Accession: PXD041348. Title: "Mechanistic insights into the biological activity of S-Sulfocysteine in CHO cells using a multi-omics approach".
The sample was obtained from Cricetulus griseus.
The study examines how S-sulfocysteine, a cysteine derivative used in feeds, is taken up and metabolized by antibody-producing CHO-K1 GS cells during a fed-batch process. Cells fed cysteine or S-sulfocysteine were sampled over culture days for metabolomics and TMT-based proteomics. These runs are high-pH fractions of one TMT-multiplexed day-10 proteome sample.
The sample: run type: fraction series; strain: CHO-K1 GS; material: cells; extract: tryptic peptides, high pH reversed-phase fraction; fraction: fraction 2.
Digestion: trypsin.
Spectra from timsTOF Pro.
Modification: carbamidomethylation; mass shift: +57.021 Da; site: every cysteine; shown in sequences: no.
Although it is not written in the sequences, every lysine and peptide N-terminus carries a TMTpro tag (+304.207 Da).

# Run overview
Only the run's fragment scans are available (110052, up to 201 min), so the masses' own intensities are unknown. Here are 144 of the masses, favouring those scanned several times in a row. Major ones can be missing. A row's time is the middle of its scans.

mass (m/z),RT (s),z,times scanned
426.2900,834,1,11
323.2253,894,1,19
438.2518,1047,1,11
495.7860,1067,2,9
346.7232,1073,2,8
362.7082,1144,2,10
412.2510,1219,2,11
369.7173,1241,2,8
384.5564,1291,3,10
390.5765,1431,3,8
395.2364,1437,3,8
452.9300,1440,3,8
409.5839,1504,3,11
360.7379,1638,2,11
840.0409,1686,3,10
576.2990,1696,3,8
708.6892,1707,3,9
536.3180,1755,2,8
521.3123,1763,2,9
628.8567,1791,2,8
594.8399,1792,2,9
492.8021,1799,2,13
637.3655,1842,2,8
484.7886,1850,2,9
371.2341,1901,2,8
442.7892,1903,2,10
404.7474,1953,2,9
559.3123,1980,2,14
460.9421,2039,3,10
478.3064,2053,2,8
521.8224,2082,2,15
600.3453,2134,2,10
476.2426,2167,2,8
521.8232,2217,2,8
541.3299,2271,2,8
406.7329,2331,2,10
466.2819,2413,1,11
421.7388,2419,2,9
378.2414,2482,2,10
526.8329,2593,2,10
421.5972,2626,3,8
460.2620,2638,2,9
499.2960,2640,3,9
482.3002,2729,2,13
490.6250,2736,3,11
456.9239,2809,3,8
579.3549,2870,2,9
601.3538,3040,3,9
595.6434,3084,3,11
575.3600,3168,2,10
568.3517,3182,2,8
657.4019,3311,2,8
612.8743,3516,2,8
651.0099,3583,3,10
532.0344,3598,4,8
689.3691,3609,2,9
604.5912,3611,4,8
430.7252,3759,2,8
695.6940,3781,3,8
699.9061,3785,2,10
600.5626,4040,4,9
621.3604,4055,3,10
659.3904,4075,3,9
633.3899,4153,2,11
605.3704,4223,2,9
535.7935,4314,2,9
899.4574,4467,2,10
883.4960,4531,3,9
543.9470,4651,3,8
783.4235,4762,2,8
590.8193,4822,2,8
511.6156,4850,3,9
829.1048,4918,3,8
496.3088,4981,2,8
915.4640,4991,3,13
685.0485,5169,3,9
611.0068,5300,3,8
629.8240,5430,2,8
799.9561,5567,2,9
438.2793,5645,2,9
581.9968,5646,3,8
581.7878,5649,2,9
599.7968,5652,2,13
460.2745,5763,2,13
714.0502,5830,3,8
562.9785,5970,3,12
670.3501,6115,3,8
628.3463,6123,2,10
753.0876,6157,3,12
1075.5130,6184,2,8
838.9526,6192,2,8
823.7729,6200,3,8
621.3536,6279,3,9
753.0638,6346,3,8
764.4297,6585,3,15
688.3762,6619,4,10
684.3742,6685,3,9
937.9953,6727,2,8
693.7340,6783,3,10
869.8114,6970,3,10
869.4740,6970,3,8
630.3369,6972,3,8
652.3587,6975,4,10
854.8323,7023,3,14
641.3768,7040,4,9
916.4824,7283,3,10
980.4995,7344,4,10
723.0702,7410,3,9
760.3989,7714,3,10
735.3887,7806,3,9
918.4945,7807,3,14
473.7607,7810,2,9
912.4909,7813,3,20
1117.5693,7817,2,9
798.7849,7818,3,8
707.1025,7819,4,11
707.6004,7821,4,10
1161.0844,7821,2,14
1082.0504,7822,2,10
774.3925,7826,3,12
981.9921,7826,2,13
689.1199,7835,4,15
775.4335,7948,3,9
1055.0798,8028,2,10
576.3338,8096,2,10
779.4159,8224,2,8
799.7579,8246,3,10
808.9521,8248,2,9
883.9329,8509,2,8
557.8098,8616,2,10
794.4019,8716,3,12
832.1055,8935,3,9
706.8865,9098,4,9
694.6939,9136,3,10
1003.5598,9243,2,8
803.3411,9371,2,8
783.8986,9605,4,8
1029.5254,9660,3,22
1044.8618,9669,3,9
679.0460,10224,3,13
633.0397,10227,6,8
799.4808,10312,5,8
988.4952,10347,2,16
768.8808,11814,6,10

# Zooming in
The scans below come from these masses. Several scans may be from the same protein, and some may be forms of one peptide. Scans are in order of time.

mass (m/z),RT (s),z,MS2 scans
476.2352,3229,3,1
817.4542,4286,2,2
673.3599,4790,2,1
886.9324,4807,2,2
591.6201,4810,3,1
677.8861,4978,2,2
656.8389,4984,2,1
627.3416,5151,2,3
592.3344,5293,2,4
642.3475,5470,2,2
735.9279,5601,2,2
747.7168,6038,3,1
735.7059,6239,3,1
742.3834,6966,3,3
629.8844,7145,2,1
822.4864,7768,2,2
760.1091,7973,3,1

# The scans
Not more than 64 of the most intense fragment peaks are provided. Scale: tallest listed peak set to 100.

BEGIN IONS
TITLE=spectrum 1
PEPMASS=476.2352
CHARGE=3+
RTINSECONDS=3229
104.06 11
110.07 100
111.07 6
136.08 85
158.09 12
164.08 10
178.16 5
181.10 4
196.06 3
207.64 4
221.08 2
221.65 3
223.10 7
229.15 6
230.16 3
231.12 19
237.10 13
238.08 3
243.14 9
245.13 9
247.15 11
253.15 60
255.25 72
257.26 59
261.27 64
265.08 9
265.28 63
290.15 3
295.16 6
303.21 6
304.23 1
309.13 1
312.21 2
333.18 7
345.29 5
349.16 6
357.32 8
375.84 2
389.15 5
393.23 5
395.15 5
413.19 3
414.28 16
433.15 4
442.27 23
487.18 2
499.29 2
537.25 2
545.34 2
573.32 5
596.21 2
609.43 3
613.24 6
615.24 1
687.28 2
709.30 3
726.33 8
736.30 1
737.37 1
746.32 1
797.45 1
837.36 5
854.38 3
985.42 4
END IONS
Ion assignments: y2 +DR = 290.15, y4 +YC = 613.24, y5 +L = 726.33, y6 +Q = 854.38, y7 +M = 985.42, b1 +H = 442.27, b2 +M = 573.32, y3-NH3 = 433.15, y4-NH3 = 596.21, y5-NH3 = 709.30, y6-NH3 = 837.36, a1 = 414.28, imm M = 104.06, imm H = 110.07, imm Y = 136.08
Proposed sequence: HMQLYCDR (confidence 0.99)
Source protein: DNA replication licensing factor MCM5 (Mcm5, A0A9J7FTT2)

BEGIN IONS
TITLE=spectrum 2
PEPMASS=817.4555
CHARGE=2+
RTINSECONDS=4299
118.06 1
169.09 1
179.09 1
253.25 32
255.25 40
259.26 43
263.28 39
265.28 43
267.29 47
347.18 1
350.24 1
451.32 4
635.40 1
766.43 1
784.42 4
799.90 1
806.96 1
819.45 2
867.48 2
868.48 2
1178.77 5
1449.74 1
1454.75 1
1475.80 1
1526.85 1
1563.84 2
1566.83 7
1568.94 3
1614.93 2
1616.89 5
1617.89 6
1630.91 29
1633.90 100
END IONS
Ion assignments: y1 +K = 451.32, y4 +NNS = 766.43, y5 +T = 867.48, b5 = 868.48, parent = 1633.90
Proposed sequence: EYGLTNNSK (confidence 0.50)
Source protein: Cell division cycle protein 16 homolog isoform X1 (Cdc16, A0A9J7J4A3), if the peptide is right

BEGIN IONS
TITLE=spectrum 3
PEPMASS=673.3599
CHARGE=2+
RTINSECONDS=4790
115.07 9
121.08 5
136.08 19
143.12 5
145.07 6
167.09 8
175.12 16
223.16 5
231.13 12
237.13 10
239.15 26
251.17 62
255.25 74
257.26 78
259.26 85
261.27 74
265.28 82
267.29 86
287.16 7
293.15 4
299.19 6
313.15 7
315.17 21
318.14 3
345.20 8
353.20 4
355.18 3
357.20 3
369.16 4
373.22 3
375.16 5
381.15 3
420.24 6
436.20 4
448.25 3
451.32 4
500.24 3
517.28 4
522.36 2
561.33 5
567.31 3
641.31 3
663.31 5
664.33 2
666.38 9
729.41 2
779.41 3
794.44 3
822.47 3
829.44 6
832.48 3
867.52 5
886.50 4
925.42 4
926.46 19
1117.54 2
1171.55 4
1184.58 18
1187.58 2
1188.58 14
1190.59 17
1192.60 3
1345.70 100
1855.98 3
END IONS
Ion assignments: y5 = 517.28, y7 +VY = 779.41, y8 +F = 926.46, b1 +D = 420.24, b2 +F = 567.31, b3 +V = 666.38, b4 +Y = 829.44, y5-NH3 = 500.24, y6-NH3 = 663.31, parent = 1345.70, imm Y = 136.08
Proposed sequence: DFVYPSSAR (confidence 0.90)
Source protein: PDZ and LIM domain protein 2 (I79_001509, G3GUY3)

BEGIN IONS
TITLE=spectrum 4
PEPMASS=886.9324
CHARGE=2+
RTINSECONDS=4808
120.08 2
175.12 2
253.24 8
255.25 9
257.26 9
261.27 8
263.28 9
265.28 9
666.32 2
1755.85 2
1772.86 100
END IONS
Ion assignments: y1 +R = 175.12, y5 = 666.32, parent = 1772.86, imm F = 120.08
Proposed sequence: NVNCSIDESFQR (confidence 0.60)
Source protein: Hydroxymethylglutaryl-CoA lyase, mitochondrial (Hmgcl, A0A9J7FCZ1), if the peptide is right

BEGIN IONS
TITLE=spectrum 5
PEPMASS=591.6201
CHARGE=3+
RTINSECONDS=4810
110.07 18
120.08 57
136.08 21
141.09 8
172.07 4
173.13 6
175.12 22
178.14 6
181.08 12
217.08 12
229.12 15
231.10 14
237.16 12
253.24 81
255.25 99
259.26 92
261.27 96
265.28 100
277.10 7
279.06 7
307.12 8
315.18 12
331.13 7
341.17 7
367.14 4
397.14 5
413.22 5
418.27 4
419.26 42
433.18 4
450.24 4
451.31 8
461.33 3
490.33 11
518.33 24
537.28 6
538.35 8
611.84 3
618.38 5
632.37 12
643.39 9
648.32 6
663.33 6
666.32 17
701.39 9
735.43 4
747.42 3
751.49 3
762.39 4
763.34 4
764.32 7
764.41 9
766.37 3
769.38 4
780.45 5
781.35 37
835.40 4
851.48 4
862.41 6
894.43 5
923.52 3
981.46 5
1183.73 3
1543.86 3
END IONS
Ion assignments: y1 +R = 175.12, y3 +FQ = 450.24, y4 +S = 537.28, y5 +E = 666.32, y6 +D = 781.35, y7 +I = 894.43, y8 +S = 981.46, b1 +N = 419.26, b2 +V = 518.33, b3 +N = 632.37, y6-H2O = 763.34, y6-NH3 = 764.32, b5-NH3 = 862.41, a2 = 490.33, imm F = 120.08
Proposed sequence: NVNCSIDESFQR (confidence 0.99)
Source protein: Hydroxymethylglutaryl-CoA lyase, mitochondrial (Hmgcl, A0A9J7FCZ1)

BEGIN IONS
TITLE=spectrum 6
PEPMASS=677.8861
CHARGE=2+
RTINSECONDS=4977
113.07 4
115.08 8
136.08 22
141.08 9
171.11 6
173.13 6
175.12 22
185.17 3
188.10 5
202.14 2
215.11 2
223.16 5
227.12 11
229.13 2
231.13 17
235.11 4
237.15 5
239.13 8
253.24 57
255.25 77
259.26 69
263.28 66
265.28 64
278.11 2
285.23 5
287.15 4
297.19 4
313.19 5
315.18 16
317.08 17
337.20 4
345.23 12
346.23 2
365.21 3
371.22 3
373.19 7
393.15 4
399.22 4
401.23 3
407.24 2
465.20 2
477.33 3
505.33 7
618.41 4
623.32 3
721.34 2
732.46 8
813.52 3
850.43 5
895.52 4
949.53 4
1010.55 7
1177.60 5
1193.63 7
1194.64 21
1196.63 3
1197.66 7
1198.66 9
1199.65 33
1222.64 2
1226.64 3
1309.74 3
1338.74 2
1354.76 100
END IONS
Ion assignments: y1 +R = 175.12, y3 +VA = 345.23, y5 +YD = 623.32, y7 +IN = 850.43, y8 +V = 949.53, b2 +TV = 505.33, b3 +I = 618.41, b4 +N = 732.46, b5 +Y = 895.52, b6 +D = 1010.55, y2-NH3 = 229.13, a2 = 477.33, parent = 1354.76, imm Y = 136.08
Proposed sequence: TVINYDVAR (confidence 0.90)
Source protein: ATP-dependent RNA helicase DDX42 (Ddx42, G3HCV0)

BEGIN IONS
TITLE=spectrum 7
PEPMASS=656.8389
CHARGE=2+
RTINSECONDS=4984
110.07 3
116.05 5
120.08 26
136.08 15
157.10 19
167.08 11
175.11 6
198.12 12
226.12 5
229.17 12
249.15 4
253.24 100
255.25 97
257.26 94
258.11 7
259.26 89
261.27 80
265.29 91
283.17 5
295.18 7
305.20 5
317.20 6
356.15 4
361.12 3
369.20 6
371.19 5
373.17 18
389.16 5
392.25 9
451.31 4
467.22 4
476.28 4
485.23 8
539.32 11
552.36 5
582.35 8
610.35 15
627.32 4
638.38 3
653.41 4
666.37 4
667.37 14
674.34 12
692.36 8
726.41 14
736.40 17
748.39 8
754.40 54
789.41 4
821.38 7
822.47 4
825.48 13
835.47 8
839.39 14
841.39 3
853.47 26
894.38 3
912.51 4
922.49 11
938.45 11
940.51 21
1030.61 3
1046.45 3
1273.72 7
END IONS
Ion assignments: y3 +PQE = 373.17, b1 +S = 392.25, b2 +F = 539.32, b3 +A = 610.35, b4 +G = 667.37, b5 +S = 754.40, b6 +V = 853.47, b7 +S = 940.51, y2-H2O = 258.11, y3-NH3 = 356.15, b5-H2O = 736.40, b6-H2O = 835.47, a5 = 726.41, a6 = 825.48, a7 = 912.51, internal SVSP = 371.19, imm F = 120.08
Proposed sequence: SFAGSVSPQE (confidence 0.99)
Source protein: DNA replication licensing factor MCM5 (Mcm5, A0A9J7FTT2)

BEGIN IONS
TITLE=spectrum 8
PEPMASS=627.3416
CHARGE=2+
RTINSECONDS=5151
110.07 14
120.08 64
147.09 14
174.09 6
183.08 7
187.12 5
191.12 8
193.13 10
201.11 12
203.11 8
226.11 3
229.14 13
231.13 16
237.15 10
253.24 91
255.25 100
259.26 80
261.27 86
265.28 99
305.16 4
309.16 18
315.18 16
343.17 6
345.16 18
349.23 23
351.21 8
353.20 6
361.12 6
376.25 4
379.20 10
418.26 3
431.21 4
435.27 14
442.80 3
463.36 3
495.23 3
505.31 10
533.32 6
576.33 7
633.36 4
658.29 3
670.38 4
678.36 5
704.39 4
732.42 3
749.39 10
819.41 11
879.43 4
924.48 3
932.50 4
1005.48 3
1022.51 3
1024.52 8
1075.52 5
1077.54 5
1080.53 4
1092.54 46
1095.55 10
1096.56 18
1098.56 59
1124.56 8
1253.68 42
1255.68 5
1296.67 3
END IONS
Ion assignments: y3 +LFR = 435.27, y5 +QD = 678.36, y6 +A = 749.39, b1 +A = 376.25, b3 +EA = 576.33, b4 +Q = 704.39, b5 +D = 819.41, b6 +L = 932.50, y2-NH3 = 305.16, y7-NH3++ = 431.21, parent = 1253.68, imm F = 120.08
Proposed sequence: AEAQDLFR (confidence 0.80)
Source protein: EH domain-containing protein 4 (I79_003809, G3H0Y9), if the peptide is right

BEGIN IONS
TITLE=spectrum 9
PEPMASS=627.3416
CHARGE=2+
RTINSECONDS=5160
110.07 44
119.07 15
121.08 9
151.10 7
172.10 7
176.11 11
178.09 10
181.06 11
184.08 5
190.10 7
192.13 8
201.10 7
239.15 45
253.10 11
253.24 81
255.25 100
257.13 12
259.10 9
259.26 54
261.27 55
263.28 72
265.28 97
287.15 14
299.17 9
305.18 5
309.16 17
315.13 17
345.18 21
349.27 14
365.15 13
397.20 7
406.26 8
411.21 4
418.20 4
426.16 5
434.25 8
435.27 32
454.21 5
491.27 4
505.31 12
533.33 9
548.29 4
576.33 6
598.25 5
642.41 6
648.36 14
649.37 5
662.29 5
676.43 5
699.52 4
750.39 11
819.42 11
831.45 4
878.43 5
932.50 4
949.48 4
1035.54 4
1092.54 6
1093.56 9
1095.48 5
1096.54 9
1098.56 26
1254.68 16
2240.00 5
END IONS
Ion assignments: y3 +LFR = 435.27, y7 = 878.43, b3 +AEA = 576.33, b5 +QD = 819.42, b6 +L = 932.50
Proposed sequence: AEAQDLFR (confidence 0.30)
Source protein: EH domain-containing protein 4 (I79_003809, G3H0Y9), if the peptide is right

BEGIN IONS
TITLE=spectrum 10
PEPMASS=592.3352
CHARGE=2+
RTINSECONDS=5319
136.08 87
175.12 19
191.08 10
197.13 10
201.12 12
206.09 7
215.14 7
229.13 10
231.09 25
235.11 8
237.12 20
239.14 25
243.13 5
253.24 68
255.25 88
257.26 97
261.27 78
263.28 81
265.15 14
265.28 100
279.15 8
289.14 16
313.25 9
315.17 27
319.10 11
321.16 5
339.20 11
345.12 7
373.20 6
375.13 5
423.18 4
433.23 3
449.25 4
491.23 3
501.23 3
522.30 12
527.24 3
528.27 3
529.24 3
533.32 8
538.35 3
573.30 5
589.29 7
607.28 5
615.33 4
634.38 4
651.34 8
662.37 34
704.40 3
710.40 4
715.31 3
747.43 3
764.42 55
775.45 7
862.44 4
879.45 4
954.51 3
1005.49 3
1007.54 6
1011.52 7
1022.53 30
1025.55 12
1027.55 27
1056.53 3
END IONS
Ion assignments: y1 +R = 175.12, y4 +LAY = 522.30, y5 +E = 651.34, y6 +L = 764.42, b2 +DL = 533.32, b3 +E = 662.37, b4 +L = 775.45, y2-NH3 = 321.16, a3 = 634.38, imm Y = 136.08
Proposed sequence: DLELAYR (confidence 0.95)
Source protein: Small ribosomal subunit protein mS39 (Ptcd3, A0A8C2LV87)

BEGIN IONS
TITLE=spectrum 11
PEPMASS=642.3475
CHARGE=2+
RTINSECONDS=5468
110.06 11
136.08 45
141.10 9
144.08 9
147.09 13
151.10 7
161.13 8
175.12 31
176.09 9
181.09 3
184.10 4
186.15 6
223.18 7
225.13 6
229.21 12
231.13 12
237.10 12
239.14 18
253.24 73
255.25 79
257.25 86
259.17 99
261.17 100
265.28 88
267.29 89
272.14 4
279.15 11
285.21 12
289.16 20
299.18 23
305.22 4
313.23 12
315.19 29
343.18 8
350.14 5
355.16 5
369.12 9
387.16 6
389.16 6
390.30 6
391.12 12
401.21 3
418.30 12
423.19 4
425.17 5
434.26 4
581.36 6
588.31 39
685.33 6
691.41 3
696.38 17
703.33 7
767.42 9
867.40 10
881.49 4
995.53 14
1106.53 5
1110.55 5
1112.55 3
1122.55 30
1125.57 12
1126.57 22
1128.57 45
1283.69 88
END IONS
Ion assignments: y1 +R = 175.12, y2 +N = 289.16, y5 +ALD = 588.31, y6 +D = 703.33, b1 +I = 418.30, b2 +Y = 581.36, b3 +D = 696.38, b4 +A = 767.42, b6 +LD = 995.53, y3-NH3 = 387.16, y6-H2O = 685.33, a1 = 390.30, parent = 1283.69, imm Y = 136.08
Proposed sequence: IYDALDNR (confidence 0.99)
Source protein: Cell division cycle protein 16 homolog isoform X1 (Cdc16, A0A9J7J4A3)

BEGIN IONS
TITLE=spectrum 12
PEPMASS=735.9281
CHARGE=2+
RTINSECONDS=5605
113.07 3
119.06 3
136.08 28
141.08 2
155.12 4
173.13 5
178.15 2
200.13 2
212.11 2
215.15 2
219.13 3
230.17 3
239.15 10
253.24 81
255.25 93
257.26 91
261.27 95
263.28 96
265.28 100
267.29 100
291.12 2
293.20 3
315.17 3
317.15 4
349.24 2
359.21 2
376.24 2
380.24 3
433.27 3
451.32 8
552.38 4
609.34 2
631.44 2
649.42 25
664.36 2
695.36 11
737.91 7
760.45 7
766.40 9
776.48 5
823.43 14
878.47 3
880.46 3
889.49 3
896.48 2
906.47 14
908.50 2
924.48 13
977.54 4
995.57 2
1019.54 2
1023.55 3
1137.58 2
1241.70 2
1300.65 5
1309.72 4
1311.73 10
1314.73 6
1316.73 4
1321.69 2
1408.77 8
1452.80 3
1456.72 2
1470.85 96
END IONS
Ion assignments: none
Proposed sequence: none found

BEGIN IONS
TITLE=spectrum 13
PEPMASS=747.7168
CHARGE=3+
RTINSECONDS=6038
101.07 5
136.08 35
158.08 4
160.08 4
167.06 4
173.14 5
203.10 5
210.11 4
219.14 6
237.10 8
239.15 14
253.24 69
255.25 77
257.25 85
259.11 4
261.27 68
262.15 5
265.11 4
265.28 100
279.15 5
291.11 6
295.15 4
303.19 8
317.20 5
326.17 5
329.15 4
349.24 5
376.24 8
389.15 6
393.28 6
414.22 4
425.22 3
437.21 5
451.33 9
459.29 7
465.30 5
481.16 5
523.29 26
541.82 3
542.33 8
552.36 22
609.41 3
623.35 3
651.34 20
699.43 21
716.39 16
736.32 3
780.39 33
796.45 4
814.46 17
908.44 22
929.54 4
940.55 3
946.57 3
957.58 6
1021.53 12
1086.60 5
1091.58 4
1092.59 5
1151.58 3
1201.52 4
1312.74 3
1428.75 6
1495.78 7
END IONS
Ion assignments: y1 +K = 451.33, y2 +T = 552.36, y3 +F = 699.43, y4 +D = 814.46, y6 +NY = 1091.58, b1 +A = 376.24, b2 +M(ox) = 523.29, b3 +Q = 651.34, b4 +E = 780.39, b5 +Q = 908.44, b6 +L = 1021.53, y4-H2O = 796.45, b2-CH4SO = 459.29, b4-CH4SO = 716.39, a3 = 623.35, imm Q = 101.07, imm Y = 136.08, y6 13C = 1092.59
Proposed sequence: AM(ox)QEQLENYDFTK (confidence 0.99)
Source protein: EH domain-containing protein 4 (I79_003809, G3H0Y9)

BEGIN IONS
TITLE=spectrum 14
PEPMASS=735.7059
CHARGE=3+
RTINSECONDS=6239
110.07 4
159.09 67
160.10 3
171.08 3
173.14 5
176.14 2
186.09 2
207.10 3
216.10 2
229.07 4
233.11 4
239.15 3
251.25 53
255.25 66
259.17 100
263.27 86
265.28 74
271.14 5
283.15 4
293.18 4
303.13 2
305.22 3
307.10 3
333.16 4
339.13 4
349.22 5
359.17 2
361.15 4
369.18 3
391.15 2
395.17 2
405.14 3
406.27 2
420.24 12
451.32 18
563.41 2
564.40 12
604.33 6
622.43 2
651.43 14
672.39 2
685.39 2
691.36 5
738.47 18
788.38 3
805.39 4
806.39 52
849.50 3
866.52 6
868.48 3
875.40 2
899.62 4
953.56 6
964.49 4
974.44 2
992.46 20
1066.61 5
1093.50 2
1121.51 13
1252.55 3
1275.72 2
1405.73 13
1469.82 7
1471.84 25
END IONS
Ion assignments: y1 +K = 451.32, y2 +I = 564.40, y3 +S = 651.43, y4 +S = 738.47, y5 +Q = 866.52, y6 +S = 953.56, b1 +D = 420.24, b3 +PS = 604.33, b4 +S = 691.36, b5 +D = 806.39, b6 +W = 992.46, b7 +E = 1121.51, b8 +M = 1252.55, y5-NH3 = 849.50, b5-H2O = 788.38, b6-H2O = 974.44, internal SQS = 303.13, imm W = 159.09
Proposed sequence: DPSSDWEMSQSSIK (confidence 0.99)
Source protein: Cell division cycle protein 16 homolog isoform X1 (Cdc16, A0A9J7J4A3)

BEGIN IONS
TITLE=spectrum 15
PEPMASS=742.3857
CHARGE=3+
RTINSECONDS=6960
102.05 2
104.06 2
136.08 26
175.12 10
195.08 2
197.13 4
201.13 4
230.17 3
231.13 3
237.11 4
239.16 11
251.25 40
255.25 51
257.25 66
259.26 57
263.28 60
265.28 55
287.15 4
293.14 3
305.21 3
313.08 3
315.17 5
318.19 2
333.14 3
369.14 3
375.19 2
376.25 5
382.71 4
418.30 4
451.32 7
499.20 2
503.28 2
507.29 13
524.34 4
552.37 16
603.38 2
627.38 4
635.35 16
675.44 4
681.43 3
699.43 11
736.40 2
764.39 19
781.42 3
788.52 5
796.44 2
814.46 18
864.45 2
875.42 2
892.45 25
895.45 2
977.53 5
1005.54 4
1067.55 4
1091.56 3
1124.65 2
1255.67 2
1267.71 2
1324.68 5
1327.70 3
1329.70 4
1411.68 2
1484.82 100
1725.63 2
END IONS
Relative to scan 13, this peptide measures about 15.99 Da lighter. Recurring here: scan 13's b1, y1, y2, y3, y4 and y6. Moved by the same mass: that scan's b2 to 507.29, b3 to 635.35, b4 to 764.39, b5 to 892.45, b6 to 1005.54.
Ion assignments: y1 +K = 451.32, y2 +T = 552.37, y3 +F = 699.43, y4 +D = 814.46, y5 +Y = 977.53, y6 +N = 1091.56, b1 +A = 376.25, b2 +M = 507.29, b3 +Q = 635.35, b4 +E = 764.39, b5 +Q = 892.45, b6 +L = 1005.54, b9 +ENY = 1411.68, y3-H2O = 681.43, b5-NH3 = 875.42, a4 = 736.40, a5 = 864.45, imm E = 102.05, imm M = 104.06, imm Y = 136.08, tag ion = 305.21
Proposed sequence: AMQEQLENYDFTK (confidence 0.99)
Source protein: EH domain-containing protein 4 (I79_003809, G3H0Y9)

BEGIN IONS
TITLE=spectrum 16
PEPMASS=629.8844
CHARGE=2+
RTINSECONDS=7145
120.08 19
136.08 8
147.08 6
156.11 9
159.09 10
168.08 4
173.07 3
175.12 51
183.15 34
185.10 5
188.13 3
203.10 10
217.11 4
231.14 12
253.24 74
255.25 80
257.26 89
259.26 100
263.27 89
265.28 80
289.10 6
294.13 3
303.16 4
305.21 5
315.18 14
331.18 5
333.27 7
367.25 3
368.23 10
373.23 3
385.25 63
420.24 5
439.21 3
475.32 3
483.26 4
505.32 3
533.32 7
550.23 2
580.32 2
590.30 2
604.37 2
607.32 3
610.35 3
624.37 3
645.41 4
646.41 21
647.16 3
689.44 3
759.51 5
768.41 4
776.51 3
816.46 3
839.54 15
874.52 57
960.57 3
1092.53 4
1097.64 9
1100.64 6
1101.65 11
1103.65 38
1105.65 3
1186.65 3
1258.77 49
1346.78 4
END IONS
Ion assignments: y1 +R = 175.12, y3 +PI = 385.25, y7 = 839.54, b1 +D = 420.24, b2 +I = 533.32, b3 +L = 646.41, b5 +ID = 874.52, y3-NH3 = 368.23, y4-NH3 = 483.26, parent = 1258.77, tag ion = 305.21
Proposed sequence: DILIDPIR (confidence 0.50)
Source protein: ATP-dependent RNA helicase DDX42 (Ddx42, G3HCV0), if the peptide is right

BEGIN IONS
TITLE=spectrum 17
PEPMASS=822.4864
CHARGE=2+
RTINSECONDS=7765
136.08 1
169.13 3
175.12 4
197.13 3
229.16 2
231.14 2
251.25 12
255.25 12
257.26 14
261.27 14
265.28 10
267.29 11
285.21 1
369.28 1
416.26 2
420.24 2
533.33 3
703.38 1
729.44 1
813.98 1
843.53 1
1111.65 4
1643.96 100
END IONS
Ion assignments: y1 +R = 175.12, y4 +VAA = 416.26, y7 +ATD = 703.38, y11 = 1111.65, b1 +D = 420.24, b2 +I = 533.33, b4 +PV = 729.44, parent-NH3++ = 813.98, parent = 1643.96
Proposed sequence: DIPVLVATDVAAR (confidence 0.90)
Source protein: ATP-dependent RNA helicase DDX42 (Ddx42, G3HCV0)

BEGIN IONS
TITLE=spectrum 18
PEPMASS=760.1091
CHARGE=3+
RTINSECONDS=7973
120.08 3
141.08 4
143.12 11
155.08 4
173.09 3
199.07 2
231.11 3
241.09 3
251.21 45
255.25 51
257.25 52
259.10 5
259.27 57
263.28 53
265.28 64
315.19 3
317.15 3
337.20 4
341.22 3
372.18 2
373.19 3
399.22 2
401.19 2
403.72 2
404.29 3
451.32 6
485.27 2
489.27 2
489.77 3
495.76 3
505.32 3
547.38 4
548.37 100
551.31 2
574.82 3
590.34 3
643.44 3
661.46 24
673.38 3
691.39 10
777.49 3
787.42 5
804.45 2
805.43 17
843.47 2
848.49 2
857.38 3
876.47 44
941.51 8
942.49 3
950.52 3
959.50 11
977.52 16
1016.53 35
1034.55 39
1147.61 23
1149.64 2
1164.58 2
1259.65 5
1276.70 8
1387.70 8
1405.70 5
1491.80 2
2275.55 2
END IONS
Ion assignments: y1 +K = 451.32, y2 +P = 548.37, y3 +I = 661.46, b1 +V = 404.29, b3 +EG = 590.34, b4 +T = 691.39, b5 +N = 805.43, b6 +A = 876.47, b7 +T = 977.52, b8 +G = 1034.55, b9 +I = 1147.61, b11 +EE = 1405.70, y3-H2O = 643.44, b4-H2O = 673.38, b5-H2O = 787.42, b7-H2O = 959.50, b8-H2O = 1016.53, b10-NH3 = 1259.65, b11-H2O = 1387.70, internal AT = 173.09
Proposed sequence: VEGTNATGIEEIVIPK (confidence 0.99)
Source protein: Small ribosomal subunit protein mS39 (Ptcd3, A0A8C2LV87)

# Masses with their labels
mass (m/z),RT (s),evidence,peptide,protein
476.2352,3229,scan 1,HMQLYCDR,Mcm5
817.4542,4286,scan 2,EYGLTNNSK (uncertain),"Cdc16, if the peptide is right"
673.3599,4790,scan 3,DFVYPSSAR,PDZ and LIM domain protein 2 (G3GUY3)
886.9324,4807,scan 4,NVNCSIDESFQR (uncertain),"Hmgcl, if the peptide is right"
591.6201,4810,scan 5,NVNCSIDESFQR,Hmgcl
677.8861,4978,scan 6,TVINYDVAR,Ddx42
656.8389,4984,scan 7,SFAGSVSPQE,Mcm5
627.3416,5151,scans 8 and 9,AEAQDLFR (uncertain),"EH domain-containing protein 4 (G3H0Y9), if the peptide is right"
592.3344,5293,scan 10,DLELAYR,Ptcd3
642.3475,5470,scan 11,IYDALDNR,Cdc16
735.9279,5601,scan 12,unknown,-
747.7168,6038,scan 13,AM(ox)QEQLENYDFTK,EH domain-containing protein 4 (G3H0Y9)
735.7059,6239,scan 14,DPSSDWEMSQSSIK,Cdc16
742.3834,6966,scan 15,AMQEQLENYDFTK,EH domain-containing protein 4 (G3H0Y9)
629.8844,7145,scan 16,DILIDPIR (uncertain),"Ddx42, if the peptide is right"
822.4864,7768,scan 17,DIPVLVATDVAAR,Ddx42
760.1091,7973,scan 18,VEGTNATGIEEIVIPK,Ptcd3

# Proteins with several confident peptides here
- Scans 1 and 7: 2 peptides of DNA replication licensing factor MCM5 (Mcm5, A0A9J7FTT2). These scans cover residues 279-286 and 344-353 of its 769 residues.
- Scans 6 and 17: 2 peptides of ATP-dependent RNA helicase DDX42 (Ddx42, G3HCV0). These scans cover residues 547-559 and 568-576 of its 928 residues. Scan 16 may belong here too.
- Scans 10 and 18: 2 peptides of Small ribosomal subunit protein mS39 (Ptcd3, A0A8C2LV87). These scans cover residues 46-61 and 426-432 of its 688 residues.
- Scans 11 and 14: 2 peptides of Cell division cycle protein 16 homolog isoform X1 (Cdc16, A0A9J7J4A3). These scans cover residues 142-155 and 165-172 of its 646 residues. Scan 2 may belong here too.